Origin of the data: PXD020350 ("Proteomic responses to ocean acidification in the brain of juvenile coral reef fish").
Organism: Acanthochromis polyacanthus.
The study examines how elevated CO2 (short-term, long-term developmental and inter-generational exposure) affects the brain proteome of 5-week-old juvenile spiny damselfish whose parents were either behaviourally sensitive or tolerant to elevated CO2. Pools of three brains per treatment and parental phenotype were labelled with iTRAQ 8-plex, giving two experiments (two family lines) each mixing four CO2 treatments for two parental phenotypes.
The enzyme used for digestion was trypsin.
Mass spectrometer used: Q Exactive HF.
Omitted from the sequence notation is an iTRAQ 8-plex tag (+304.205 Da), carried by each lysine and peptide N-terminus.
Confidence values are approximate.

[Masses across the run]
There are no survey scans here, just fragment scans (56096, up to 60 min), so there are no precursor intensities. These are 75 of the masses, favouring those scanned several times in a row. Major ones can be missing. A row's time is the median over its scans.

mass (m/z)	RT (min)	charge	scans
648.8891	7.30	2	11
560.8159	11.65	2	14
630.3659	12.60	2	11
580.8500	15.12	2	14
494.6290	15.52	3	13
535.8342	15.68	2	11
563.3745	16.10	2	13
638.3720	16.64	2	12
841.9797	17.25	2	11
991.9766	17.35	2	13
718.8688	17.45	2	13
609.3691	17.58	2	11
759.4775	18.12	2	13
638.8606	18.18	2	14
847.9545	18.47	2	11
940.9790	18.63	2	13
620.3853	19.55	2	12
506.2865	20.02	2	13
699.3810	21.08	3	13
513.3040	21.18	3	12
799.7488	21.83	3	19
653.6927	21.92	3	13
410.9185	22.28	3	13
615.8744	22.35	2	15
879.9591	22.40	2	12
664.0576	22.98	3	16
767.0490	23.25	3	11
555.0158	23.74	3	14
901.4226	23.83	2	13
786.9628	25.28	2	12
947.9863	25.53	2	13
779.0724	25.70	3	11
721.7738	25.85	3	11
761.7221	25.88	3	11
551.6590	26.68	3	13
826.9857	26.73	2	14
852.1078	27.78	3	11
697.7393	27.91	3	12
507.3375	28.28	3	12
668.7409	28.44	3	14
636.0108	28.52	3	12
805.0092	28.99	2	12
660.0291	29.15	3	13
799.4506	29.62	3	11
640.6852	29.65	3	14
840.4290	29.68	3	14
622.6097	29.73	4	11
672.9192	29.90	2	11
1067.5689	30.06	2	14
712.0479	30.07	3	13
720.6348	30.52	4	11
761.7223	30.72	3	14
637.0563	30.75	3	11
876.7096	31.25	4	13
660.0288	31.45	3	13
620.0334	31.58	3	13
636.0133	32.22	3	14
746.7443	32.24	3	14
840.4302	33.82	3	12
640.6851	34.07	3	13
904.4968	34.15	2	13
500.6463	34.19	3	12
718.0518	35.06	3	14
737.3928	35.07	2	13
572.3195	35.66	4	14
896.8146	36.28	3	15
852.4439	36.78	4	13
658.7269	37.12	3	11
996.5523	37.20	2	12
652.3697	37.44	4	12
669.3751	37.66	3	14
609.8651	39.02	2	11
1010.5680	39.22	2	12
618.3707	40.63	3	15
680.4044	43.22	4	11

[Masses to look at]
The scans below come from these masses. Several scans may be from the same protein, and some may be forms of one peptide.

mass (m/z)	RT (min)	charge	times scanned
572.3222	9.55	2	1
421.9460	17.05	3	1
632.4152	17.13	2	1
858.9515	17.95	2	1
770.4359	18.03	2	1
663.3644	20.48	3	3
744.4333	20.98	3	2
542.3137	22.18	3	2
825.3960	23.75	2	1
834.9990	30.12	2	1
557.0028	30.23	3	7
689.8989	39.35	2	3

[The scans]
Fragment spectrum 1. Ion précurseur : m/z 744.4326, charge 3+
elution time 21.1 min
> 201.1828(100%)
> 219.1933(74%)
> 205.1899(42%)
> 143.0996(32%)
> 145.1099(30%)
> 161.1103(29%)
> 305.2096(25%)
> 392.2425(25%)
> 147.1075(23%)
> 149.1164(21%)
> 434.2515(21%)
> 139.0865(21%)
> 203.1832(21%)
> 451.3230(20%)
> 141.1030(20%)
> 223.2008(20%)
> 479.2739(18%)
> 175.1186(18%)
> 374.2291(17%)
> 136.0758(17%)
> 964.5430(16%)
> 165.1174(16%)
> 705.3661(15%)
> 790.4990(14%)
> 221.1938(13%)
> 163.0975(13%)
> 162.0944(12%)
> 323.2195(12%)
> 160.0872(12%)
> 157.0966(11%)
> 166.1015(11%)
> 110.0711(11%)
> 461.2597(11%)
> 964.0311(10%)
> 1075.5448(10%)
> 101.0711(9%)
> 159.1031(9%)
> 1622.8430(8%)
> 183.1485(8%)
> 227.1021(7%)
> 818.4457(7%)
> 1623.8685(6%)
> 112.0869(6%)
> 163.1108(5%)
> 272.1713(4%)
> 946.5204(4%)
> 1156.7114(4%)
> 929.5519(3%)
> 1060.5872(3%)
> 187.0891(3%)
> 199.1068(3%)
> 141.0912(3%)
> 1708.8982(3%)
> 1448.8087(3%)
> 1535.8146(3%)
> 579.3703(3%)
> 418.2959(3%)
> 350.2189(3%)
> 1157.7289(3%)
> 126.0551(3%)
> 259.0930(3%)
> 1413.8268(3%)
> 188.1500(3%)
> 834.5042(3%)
Peak annotations: 101.0711 imm. Q | 112.0869 imm. R-17 | 305.2096 intact tag | 392.2425 b1 | 451.3230 y1 | 461.2597 b2-18 | 479.2739 b2 | 705.3661 b4 | 790.4990 y4 | 818.4457 b5 | 929.5519 y5-17 | 946.5204 b6 | 1075.5448 b7 | 1156.7114 y7 | 1413.8268 y9
Candidate: SSPEIQEPIRPLEK, 90%

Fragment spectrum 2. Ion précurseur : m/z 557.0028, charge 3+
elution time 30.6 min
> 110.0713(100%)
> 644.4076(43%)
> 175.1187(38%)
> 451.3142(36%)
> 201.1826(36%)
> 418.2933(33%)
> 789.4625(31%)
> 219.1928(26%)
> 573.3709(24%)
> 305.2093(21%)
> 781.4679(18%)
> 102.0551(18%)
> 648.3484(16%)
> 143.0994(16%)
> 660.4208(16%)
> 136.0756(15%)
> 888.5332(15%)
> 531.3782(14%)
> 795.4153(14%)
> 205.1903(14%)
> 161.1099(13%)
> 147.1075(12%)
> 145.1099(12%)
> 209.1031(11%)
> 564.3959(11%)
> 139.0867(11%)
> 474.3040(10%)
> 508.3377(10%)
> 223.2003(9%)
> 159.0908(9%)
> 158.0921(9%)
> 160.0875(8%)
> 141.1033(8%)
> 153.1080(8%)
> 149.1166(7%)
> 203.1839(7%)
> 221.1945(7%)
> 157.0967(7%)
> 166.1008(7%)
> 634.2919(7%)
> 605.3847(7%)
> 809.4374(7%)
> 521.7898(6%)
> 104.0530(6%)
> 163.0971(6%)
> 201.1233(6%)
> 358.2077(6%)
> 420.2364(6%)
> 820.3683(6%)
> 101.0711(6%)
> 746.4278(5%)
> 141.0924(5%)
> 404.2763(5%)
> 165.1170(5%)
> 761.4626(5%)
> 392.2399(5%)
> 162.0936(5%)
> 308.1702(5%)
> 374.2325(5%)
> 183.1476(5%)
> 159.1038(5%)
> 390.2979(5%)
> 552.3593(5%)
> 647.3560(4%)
Peak annotations: 102.0551 imm. E | 110.0713 imm. H | 158.0921 y1-17 | 175.1187 y1 | 201.1233 VT internal | 209.1031 HA internal | 305.2093 intact tag | 308.1702 VHA internal | 358.2077 y3-17 | 390.2979 a1 | 418.2933 b1 | 474.3040 y4 | 531.3782 b2 | 573.3709 y5 | 644.4076 y6 | 660.4208 b3 | 781.4679 y7 | 789.4625 b4 | 888.5332 b5
Candidate: LIEEVHAVVTVR, 99%

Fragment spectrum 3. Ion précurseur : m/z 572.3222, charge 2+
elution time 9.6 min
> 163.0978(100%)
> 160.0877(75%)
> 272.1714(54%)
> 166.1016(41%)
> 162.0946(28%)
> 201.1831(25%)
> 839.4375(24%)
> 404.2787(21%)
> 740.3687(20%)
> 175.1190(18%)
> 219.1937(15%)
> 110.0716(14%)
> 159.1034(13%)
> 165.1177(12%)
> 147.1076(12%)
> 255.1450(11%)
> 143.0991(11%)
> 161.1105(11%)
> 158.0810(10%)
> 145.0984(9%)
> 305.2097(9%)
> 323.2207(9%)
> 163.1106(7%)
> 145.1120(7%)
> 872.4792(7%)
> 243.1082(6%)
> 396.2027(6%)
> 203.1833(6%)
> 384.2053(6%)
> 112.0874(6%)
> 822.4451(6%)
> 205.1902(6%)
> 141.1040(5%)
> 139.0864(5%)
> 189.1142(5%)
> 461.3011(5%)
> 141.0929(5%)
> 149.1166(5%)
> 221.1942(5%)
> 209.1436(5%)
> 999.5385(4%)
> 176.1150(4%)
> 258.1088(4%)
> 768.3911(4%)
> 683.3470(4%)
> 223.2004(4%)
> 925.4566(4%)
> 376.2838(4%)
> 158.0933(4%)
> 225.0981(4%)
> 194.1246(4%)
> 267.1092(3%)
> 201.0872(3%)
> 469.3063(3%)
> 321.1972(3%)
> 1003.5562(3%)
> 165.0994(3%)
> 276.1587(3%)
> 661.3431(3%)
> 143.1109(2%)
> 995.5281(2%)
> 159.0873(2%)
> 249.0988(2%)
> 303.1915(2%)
Peak annotations: 112.0874 imm. R-17 | 158.0933 y1-17 | 175.1190 y1 | 255.1450 y2-17 | 272.1714 y2 | 376.2838 a1 | 404.2787 b1 | 461.3011 b2 | 683.3470 y6 | 740.3687 y7 | 872.4792 b6
Candidate: VGPNAEPR, 98%

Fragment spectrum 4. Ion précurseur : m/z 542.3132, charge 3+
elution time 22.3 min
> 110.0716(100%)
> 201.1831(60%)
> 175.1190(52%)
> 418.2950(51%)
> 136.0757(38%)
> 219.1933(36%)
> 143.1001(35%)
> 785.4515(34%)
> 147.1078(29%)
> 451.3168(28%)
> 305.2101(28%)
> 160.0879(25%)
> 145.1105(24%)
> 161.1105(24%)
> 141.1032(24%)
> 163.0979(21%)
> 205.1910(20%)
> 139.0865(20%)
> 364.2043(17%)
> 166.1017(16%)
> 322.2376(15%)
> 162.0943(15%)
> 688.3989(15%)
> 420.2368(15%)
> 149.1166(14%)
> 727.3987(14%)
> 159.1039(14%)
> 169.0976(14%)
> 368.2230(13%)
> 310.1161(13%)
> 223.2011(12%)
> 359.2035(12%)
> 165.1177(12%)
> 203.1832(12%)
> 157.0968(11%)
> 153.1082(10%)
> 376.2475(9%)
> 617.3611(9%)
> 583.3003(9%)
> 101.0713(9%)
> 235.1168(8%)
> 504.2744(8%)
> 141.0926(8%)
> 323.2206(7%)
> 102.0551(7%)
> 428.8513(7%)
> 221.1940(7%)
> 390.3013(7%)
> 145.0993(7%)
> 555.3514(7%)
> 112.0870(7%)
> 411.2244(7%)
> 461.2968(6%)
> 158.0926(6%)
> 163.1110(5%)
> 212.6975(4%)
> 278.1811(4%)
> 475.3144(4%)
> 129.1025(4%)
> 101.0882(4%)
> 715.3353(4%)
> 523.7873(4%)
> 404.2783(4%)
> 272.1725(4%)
Peak annotations: 102.0551 imm. E | 110.0716 imm. H | 112.0870 imm. R-17 | 158.0926 y1-17 | 175.1190 y1 | 278.1811 b2(2+) | 305.2101 intact tag | 310.1161 HGD internal | 364.2043 b4(2+) | 390.3013 a1 | 411.2244 PAIE internal | 418.2950 b1 | 504.2744 y4 | 555.3514 b2 | 617.3611 y5 | 688.3989 y6 | 727.3987 b4 | 785.4515 y7
Candidate: LHGDIPAIEVTR, 99%

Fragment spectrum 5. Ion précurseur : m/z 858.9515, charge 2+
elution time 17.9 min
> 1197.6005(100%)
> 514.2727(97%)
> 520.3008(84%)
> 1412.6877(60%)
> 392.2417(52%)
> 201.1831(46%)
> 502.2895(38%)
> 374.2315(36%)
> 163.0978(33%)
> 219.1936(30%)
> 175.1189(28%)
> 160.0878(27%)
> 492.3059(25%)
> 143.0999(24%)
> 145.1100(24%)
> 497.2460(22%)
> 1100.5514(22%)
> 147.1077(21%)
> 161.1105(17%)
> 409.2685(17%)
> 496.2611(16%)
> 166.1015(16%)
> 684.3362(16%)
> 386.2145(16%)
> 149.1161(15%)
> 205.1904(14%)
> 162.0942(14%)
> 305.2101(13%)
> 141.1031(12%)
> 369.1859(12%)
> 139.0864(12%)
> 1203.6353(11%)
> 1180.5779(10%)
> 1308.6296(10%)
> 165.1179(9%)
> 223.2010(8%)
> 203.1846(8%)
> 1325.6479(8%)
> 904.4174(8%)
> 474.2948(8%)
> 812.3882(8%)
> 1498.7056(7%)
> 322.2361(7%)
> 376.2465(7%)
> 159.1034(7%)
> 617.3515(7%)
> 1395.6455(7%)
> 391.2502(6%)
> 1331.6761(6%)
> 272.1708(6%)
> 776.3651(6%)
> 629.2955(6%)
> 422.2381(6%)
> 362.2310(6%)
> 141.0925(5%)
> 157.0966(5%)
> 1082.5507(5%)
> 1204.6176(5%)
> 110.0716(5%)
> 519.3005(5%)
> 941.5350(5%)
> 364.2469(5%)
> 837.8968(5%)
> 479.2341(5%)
Peak annotations: 175.1189 y1 | 305.2101 intact tag | 364.2469 a1 | 369.1859 y3-17 | 386.2145 y3 | 392.2417 b1 | 422.2381 QPPV internal | 492.3059 a2 | 496.2611 y4-18 | 497.2460 y4-17 | 502.2895 b2-18 | 514.2727 y4 | 520.3008 b2 | 617.3515 b3 | 629.2955 y5 | 684.3362 PPVQFD internal | 776.3651 y6 | 904.4174 y7 | 941.5350 b6 | 1082.5507 y9-18 | 1100.5514 y9 | 1180.5779 y10-17 | 1197.6005 y10 | 1203.6353 b8 | 1308.6296 y11-17 | 1325.6479 y11 | 1331.6761 b9
Candidate: SQPPVQFDQPNR, 99%

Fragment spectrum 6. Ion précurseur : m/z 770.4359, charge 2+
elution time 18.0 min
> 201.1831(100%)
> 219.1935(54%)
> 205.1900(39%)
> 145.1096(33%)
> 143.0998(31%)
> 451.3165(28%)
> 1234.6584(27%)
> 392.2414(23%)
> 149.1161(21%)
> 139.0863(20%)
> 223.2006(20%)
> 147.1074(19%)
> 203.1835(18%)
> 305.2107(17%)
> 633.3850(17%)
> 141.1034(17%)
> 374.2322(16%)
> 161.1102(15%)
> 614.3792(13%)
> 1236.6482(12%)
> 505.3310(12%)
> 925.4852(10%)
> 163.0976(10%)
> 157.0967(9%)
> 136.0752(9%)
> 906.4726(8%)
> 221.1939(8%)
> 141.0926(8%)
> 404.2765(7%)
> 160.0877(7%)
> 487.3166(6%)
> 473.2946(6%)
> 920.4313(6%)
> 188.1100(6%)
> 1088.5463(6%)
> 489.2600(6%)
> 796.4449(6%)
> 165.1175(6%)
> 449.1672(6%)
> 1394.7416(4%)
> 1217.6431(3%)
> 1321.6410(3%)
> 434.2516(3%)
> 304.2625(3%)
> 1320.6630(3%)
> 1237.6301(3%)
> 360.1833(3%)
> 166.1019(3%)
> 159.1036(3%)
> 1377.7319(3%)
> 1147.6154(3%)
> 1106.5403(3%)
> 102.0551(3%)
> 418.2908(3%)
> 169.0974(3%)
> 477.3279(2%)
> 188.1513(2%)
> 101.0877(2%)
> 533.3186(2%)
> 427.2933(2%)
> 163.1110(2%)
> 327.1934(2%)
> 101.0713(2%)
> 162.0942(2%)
Peak annotations: no assignments
Candidate: no confident match

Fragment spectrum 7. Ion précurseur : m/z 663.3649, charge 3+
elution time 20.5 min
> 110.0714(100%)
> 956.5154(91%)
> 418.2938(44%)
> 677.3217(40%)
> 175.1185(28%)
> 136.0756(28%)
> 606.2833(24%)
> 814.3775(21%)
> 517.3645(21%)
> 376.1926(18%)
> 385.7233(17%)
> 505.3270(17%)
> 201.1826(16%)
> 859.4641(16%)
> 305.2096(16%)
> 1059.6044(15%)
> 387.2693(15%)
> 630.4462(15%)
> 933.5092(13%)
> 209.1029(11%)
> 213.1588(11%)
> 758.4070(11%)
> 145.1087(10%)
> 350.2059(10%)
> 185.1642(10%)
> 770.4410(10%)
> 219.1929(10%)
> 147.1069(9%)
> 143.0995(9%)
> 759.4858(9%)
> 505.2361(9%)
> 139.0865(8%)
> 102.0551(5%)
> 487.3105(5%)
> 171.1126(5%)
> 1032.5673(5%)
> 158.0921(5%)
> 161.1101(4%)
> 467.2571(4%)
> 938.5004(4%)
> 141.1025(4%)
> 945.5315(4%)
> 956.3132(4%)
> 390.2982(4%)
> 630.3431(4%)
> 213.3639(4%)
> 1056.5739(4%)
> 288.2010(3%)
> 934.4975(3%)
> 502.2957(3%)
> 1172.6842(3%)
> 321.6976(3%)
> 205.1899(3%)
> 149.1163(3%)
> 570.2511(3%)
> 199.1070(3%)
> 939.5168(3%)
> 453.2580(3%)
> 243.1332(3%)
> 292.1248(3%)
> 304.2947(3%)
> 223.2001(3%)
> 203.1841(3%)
Peak annotations: 110.0714 imm. H | 136.0756 imm. Y | 158.0921 y1-17 | 171.1126 PT-28 internal | 175.1185 y1 | 185.1642 VL-28 internal | 199.1070 PT internal | 213.1588 VL internal | 288.2010 y2 | 305.2096 intact tag | 321.6976 b3(2+) | 350.2059 b4(2+) | 385.7233 b5(2+) | 387.2693 y3 | 390.2982 a1 | 418.2938 b1 | 467.2571 b6(2+) | 487.3105 b2-18 | 502.2957 y4 | 505.3270 b2 | 570.2511 PTQQD internal | 630.3431 y5 | 758.4070 y6 | 770.4410 b5 | 859.4641 y7 | 933.5092 b6 | 938.5004 y8-18 | 956.5154 y8 | 1032.5673 b7
Candidate: ISHGAYVPTQQDVLR, 99%
Apparently also in the isolation window: IVLEEGNLHATEGSGR (3+), giving 376.1926 y4 | 505.2361 y5 | 517.3645 b2 | 606.2833 y6 | 630.4462 b3 | 677.3217 y7 | 759.4858 b4 | 814.3775 y8 | 1172.6842 b8

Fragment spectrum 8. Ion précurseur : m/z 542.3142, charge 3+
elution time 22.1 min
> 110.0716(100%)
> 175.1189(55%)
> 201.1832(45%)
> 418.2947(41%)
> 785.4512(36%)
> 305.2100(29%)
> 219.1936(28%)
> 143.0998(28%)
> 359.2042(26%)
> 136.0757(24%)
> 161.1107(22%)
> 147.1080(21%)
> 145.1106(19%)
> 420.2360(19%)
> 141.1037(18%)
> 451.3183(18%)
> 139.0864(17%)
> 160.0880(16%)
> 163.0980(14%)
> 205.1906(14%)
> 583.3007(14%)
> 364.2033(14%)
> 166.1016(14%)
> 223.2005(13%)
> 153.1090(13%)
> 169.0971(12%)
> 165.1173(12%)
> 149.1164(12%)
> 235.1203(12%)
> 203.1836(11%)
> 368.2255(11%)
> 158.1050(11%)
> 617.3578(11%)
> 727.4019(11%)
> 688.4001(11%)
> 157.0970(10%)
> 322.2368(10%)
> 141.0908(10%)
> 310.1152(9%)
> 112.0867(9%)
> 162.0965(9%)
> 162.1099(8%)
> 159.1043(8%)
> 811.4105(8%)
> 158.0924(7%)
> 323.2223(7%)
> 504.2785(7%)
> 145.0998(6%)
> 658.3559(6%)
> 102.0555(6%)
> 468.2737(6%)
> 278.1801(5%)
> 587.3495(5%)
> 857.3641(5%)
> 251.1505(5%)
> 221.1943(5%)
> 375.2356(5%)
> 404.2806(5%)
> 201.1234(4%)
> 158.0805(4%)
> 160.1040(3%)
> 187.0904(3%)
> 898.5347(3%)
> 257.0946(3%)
The same precursor as scan 4 and at about the same time. Shared peaks include scan 4's b2(2+), b4, b4(2+), y1, y4, y5, y6 and y7.
Peak annotations: 102.0555 imm. E | 110.0716 imm. H | 112.0867 imm. R-17 | 158.0924 y1-17 | 175.1189 y1 | 278.1801 b2(2+) | 305.2100 intact tag | 310.1152 HGD internal | 364.2033 b4(2+) | 375.2356 y3 | 418.2947 b1 | 504.2785 y4 | 617.3578 y5 | 688.4001 y6 | 727.4019 b4 | 785.4512 y7 | 898.5347 y8
Candidate: LHGDIPAIEVTR, 99%

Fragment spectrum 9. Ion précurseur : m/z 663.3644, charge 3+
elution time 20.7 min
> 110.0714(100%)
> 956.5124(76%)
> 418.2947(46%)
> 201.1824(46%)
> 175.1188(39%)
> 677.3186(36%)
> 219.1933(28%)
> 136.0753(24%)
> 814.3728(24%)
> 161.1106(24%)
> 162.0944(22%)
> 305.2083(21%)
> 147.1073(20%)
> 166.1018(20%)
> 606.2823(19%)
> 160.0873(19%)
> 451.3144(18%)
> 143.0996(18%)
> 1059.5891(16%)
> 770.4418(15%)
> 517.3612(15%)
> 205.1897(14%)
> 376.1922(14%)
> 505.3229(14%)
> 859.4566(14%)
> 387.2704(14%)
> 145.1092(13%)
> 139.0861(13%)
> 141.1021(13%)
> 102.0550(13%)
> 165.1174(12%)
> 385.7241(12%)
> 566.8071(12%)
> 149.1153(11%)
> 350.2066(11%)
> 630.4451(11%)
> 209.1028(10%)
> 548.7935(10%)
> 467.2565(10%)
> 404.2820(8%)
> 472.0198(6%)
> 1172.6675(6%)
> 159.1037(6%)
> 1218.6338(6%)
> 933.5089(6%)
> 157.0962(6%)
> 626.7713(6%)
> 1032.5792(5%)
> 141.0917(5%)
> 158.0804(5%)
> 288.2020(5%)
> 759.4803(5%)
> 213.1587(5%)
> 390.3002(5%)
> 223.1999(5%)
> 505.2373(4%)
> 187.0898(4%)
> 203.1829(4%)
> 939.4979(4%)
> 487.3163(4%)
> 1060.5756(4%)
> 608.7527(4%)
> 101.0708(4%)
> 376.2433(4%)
Same precursor as scan 7 and at about the same time. Shared peaks include scan 7's b6, b6(2+), b7, y1, y2, y3, y7 and y8.
Peak annotations: 101.0708 imm. Q | 110.0714 imm. H | 136.0753 imm. Y | 175.1188 y1 | 213.1587 VL internal | 288.2020 y2 | 350.2066 b4(2+) | 385.7241 b5(2+) | 387.2704 y3 | 390.3002 a1 | 418.2947 b1 | 467.2565 b6(2+) | 487.3163 b2-18 | 505.3229 b2 | 770.4418 b5 | 859.4566 y7 | 933.5089 b6 | 939.4979 y8-17 | 956.5124 y8 | 1032.5792 b7 | 1218.6338 y10
Candidate: ISHGAYVPTQQDVLR, 99%
Apparently also in the isolation window: IVLEEGNLHATEGSGR (3+), giving 376.1922 y4 | 505.2373 y5 | 517.3612 b2 | 606.2823 y6 | 630.4451 b3 | 677.3186 y7 | 814.3728 y8 | 1059.5891 b7

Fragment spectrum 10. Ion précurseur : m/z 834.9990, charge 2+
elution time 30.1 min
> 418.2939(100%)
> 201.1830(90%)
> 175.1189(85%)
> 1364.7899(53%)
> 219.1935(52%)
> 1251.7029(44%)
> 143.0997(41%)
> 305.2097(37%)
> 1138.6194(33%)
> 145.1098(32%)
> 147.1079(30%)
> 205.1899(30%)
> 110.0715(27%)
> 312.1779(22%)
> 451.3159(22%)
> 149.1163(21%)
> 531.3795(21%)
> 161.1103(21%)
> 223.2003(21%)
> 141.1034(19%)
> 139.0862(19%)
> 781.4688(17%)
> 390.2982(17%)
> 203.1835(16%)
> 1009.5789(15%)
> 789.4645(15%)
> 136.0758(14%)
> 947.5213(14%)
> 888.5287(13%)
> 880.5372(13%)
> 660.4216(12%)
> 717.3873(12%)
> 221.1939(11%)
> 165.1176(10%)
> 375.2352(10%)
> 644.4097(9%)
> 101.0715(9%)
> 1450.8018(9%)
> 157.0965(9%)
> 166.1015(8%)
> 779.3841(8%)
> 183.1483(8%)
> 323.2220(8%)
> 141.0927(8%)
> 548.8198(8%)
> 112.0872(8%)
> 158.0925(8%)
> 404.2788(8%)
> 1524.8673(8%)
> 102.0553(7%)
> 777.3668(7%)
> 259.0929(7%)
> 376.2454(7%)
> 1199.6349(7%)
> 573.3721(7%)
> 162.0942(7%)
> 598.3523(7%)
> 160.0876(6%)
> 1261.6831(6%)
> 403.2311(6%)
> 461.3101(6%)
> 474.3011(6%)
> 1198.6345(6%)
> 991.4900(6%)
Same neutral mass as scan 2, in a different charge state. The peaks in common include scan 2's b3, b4, b5, y1, y4, y5, y6 and y7.
Peak annotations: 102.0553 imm. E | 110.0715 imm. H | 112.0872 imm. R-17 | 158.0925 y1-17 | 175.1189 y1 | 305.2097 intact tag | 375.2352 y3 | 390.2982 a1 | 418.2939 b1 | 474.3011 y4 | 531.3795 b2 | 548.8198 b7(2+) | 573.3721 y5 | 598.3523 b8(2+) | 644.4097 y6 | 660.4216 b3 | 781.4688 y7 | 789.4645 b4 | 880.5372 y8 | 888.5287 b5 | 1009.5789 y9 | 1138.6194 y10 | 1251.7029 y11
Candidate: LIEEVHAVVTVR, 99%

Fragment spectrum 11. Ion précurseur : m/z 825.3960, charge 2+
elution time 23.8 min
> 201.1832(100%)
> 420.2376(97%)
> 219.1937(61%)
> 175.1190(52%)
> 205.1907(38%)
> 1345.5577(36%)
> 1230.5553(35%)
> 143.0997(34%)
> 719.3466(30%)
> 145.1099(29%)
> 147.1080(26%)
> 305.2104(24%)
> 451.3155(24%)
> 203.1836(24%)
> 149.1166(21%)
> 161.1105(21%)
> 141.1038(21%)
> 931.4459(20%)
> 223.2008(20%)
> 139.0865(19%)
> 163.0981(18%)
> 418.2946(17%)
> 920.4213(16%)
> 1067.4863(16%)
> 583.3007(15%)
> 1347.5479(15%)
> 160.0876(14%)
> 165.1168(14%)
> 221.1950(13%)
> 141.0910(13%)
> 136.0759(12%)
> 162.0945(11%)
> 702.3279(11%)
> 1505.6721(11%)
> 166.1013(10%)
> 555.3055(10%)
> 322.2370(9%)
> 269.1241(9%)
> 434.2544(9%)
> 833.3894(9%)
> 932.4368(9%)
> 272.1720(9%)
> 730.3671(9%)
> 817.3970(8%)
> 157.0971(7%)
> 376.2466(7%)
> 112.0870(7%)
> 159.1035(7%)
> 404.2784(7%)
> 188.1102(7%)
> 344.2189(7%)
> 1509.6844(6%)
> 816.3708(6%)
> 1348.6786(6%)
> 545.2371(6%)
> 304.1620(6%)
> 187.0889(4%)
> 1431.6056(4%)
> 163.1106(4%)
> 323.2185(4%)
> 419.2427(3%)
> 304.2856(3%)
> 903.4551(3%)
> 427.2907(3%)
Peak annotations: 112.0870 imm. R-17 | 136.0759 imm. Y | 175.1190 y1 | 269.1241 NPG internal | 304.1620 y2 | 305.2104 intact tag | 420.2376 b1 | 545.2371 PGNFE internal | 555.3055 a2 | 583.3007 b2 | 702.3279 y6-17 | 719.3466 y6 | 730.3671 b3 | 816.3708 y7-17 | 817.3970 b4 | 833.3894 y7 | 903.4551 a5 | 920.4213 y8 | 931.4459 b5 | 1067.4863 y9 | 1230.5553 y10
Candidate: DYFSNPGNFER, 99%

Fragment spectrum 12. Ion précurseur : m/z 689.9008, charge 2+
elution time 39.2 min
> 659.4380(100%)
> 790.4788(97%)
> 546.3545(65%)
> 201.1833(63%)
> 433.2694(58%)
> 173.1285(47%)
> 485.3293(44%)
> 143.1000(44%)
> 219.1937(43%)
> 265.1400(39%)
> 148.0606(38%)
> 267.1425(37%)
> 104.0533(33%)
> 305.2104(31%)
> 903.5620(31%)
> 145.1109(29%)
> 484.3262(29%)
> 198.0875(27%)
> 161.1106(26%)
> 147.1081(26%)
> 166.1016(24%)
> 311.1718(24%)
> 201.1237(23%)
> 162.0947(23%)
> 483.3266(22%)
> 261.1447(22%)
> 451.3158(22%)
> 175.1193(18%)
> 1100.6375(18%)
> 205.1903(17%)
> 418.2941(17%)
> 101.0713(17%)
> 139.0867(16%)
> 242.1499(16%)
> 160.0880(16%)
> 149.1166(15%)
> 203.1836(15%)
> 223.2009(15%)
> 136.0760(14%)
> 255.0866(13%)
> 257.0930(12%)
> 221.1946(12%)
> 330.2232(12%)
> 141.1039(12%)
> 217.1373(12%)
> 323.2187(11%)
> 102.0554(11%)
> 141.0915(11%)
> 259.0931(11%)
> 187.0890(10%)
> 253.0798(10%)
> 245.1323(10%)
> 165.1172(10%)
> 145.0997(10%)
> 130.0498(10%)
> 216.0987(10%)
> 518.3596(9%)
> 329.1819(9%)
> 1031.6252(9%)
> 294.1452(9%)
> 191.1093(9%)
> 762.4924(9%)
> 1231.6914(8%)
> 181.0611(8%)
Peak annotations: 101.0713 imm. Q | 102.0554 imm. E | 104.0533 imm. M | 130.0498 y1-18 | 148.0606 y1 | 261.1447 y2 | 305.2104 intact tag | 311.1718 LQS-18 internal | 329.1819 LQS internal | 433.2694 b1 | 518.3596 a2 | 546.3545 b2 | 659.4380 b3 | 790.4788 b4 | 903.5620 b5 | 1031.6252 b6 | 1100.6375 b7-18
Candidate: QLLMLQSLE, 99%

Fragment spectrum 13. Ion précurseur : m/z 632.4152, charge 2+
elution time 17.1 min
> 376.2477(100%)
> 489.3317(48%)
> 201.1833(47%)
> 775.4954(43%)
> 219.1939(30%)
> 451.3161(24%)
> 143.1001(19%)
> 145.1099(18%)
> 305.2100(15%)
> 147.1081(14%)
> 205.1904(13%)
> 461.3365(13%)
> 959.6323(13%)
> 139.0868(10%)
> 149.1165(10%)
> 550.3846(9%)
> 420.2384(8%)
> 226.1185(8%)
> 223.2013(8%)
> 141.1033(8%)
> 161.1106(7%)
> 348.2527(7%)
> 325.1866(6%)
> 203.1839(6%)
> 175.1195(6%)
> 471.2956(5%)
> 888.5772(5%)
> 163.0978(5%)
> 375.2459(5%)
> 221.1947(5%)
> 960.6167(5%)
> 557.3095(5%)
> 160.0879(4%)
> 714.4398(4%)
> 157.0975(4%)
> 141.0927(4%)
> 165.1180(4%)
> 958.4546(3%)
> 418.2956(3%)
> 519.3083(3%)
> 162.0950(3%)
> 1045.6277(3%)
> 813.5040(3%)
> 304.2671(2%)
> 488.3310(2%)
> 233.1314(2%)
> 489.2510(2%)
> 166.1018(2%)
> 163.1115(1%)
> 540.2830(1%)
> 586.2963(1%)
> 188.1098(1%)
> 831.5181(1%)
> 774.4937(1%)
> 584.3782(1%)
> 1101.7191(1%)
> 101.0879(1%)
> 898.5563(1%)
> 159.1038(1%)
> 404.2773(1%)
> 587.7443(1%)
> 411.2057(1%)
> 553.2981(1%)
Peak annotations: 226.1185 PGA internal | 305.2100 intact tag | 325.1866 PGAV internal | 348.2527 a1 | 376.2477 b1 | 451.3161 y1 | 461.3365 a2 | 489.3317 b2 | 550.3846 y2 | 714.4398 b5 | 775.4954 y5 | 813.5040 b6 | 888.5772 y6
Candidate: ALPGAVK, 80%

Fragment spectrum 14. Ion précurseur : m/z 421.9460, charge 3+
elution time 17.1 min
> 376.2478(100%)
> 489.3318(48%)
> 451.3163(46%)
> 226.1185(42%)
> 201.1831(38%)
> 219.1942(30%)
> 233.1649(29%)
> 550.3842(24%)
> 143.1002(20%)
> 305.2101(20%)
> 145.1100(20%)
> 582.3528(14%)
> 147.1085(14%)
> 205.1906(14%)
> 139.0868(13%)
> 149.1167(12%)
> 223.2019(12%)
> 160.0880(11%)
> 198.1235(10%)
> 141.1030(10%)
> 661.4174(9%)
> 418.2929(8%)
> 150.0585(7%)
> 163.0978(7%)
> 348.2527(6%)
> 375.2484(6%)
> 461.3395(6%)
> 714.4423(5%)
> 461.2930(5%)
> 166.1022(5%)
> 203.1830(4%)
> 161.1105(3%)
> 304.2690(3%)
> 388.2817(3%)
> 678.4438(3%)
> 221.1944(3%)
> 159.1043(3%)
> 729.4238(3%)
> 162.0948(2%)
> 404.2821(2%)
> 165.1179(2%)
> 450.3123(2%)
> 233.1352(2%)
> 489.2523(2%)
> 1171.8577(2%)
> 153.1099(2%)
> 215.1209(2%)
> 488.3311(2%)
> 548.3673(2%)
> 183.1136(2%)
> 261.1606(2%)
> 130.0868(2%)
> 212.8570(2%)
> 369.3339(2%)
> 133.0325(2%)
Peak annotations: 226.1185 PGA internal | 305.2101 intact tag | 348.2527 a1 | 376.2478 b1 | 451.3163 y1 | 461.3395 a2 | 489.3318 b2 | 550.3842 y2 | 661.4174 y4-17 | 678.4438 y4 | 714.4423 b5
Candidate: ALPGAVK, 98%

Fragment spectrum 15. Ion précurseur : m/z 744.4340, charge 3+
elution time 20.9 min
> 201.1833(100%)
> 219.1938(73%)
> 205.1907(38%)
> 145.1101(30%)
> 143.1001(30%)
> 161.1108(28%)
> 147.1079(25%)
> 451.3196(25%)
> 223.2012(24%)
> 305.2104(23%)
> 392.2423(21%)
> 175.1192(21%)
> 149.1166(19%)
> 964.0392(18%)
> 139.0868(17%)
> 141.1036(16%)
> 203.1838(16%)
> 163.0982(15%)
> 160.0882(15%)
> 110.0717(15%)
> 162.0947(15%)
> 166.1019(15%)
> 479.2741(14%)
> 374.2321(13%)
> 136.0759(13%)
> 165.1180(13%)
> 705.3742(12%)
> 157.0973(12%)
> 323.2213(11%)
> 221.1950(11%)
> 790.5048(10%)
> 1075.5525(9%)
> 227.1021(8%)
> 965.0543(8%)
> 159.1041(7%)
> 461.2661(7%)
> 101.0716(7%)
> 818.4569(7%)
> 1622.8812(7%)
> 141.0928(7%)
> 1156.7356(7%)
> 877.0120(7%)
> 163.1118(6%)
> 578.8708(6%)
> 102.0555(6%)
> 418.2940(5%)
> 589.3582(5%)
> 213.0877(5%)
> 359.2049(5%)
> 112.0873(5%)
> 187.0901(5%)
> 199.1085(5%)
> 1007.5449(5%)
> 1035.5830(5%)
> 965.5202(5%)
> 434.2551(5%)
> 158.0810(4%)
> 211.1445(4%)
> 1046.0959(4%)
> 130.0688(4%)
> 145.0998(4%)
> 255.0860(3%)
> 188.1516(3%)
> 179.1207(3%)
Same precursor as scan 1 and at about the same time. Shared peaks include scan 1's b1, b2, b4, b5, b7, y1, y4 and y7.
Peak annotations: 101.0716 imm. Q | 102.0555 imm. E | 112.0873 imm. R-17 | 305.2104 intact tag | 392.2423 b1 | 451.3196 y1 | 461.2661 b2-18 | 479.2741 b2 | 578.8708 y7(2+) | 705.3742 b4 | 790.5048 y4 | 818.4569 b5 | 877.0120 y12(2+) | 1075.5525 b7 | 1156.7356 y7
Candidate: SSPEIQEPIRPLEK, 90%

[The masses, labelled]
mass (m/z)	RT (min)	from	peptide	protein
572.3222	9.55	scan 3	VGPNAEPR	LisH domain and HEAT repeat-containing protein KIAA1468 (A0A3Q1FC64)
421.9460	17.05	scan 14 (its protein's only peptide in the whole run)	ALPGAVK	Small muscular protein (A0A3Q1GSD7) (rests on one peptide)
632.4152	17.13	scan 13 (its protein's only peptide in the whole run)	ALPGAVK (uncertain)	Small muscular protein (A0A3Q1GSD7), if the peptide is right (rests on one peptide)
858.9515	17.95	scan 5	SQPPVQFDQPNR	LisH domain and HEAT repeat-containing protein KIAA1468 (A0A3Q1FC64)
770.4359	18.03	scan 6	not assigned	-
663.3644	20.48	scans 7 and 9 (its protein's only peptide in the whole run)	ISHGAYVPTQQDVLR	Adenylate cyclase-inhibiting G alpha protein (A0A3Q1EL38) (rests on one peptide)
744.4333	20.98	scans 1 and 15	SSPEIQEPIRPLEK	LisH domain and HEAT repeat-containing protein KIAA1468 (A0A3Q1FC64)
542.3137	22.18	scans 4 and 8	LHGDIPAIEVTR	LisH domain and HEAT repeat-containing protein KIAA1468 (A0A3Q1FC64)
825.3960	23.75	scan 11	DYFSNPGNFER	LisH domain and HEAT repeat-containing protein KIAA1468 (A0A3Q1FC64)
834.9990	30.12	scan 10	LIEEVHAVVTVR	AP complex subunit sigma (A0A3Q1G844)
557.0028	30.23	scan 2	LIEEVHAVVTVR	AP complex subunit sigma (A0A3Q1G844)
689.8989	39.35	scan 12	QLLMLQSLE	AP complex subunit sigma (A0A3Q1G844)

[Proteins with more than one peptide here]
- Scans 1, 3, 4, 5, 8, 11 and 15: 5 peptides of LisH domain and HEAT repeat-containing protein KIAA1468 (A0A3Q1FC64). These scans cover residues 123-133, 219-232, 440-451, 751-762 and 1049-1056 of its 1192 residues.
- Scans 2, 10 and 12: 2 peptides of AP complex subunit sigma (A0A3Q1G844). These scans cover residues 31-42 and 134-142 of its 142 residues.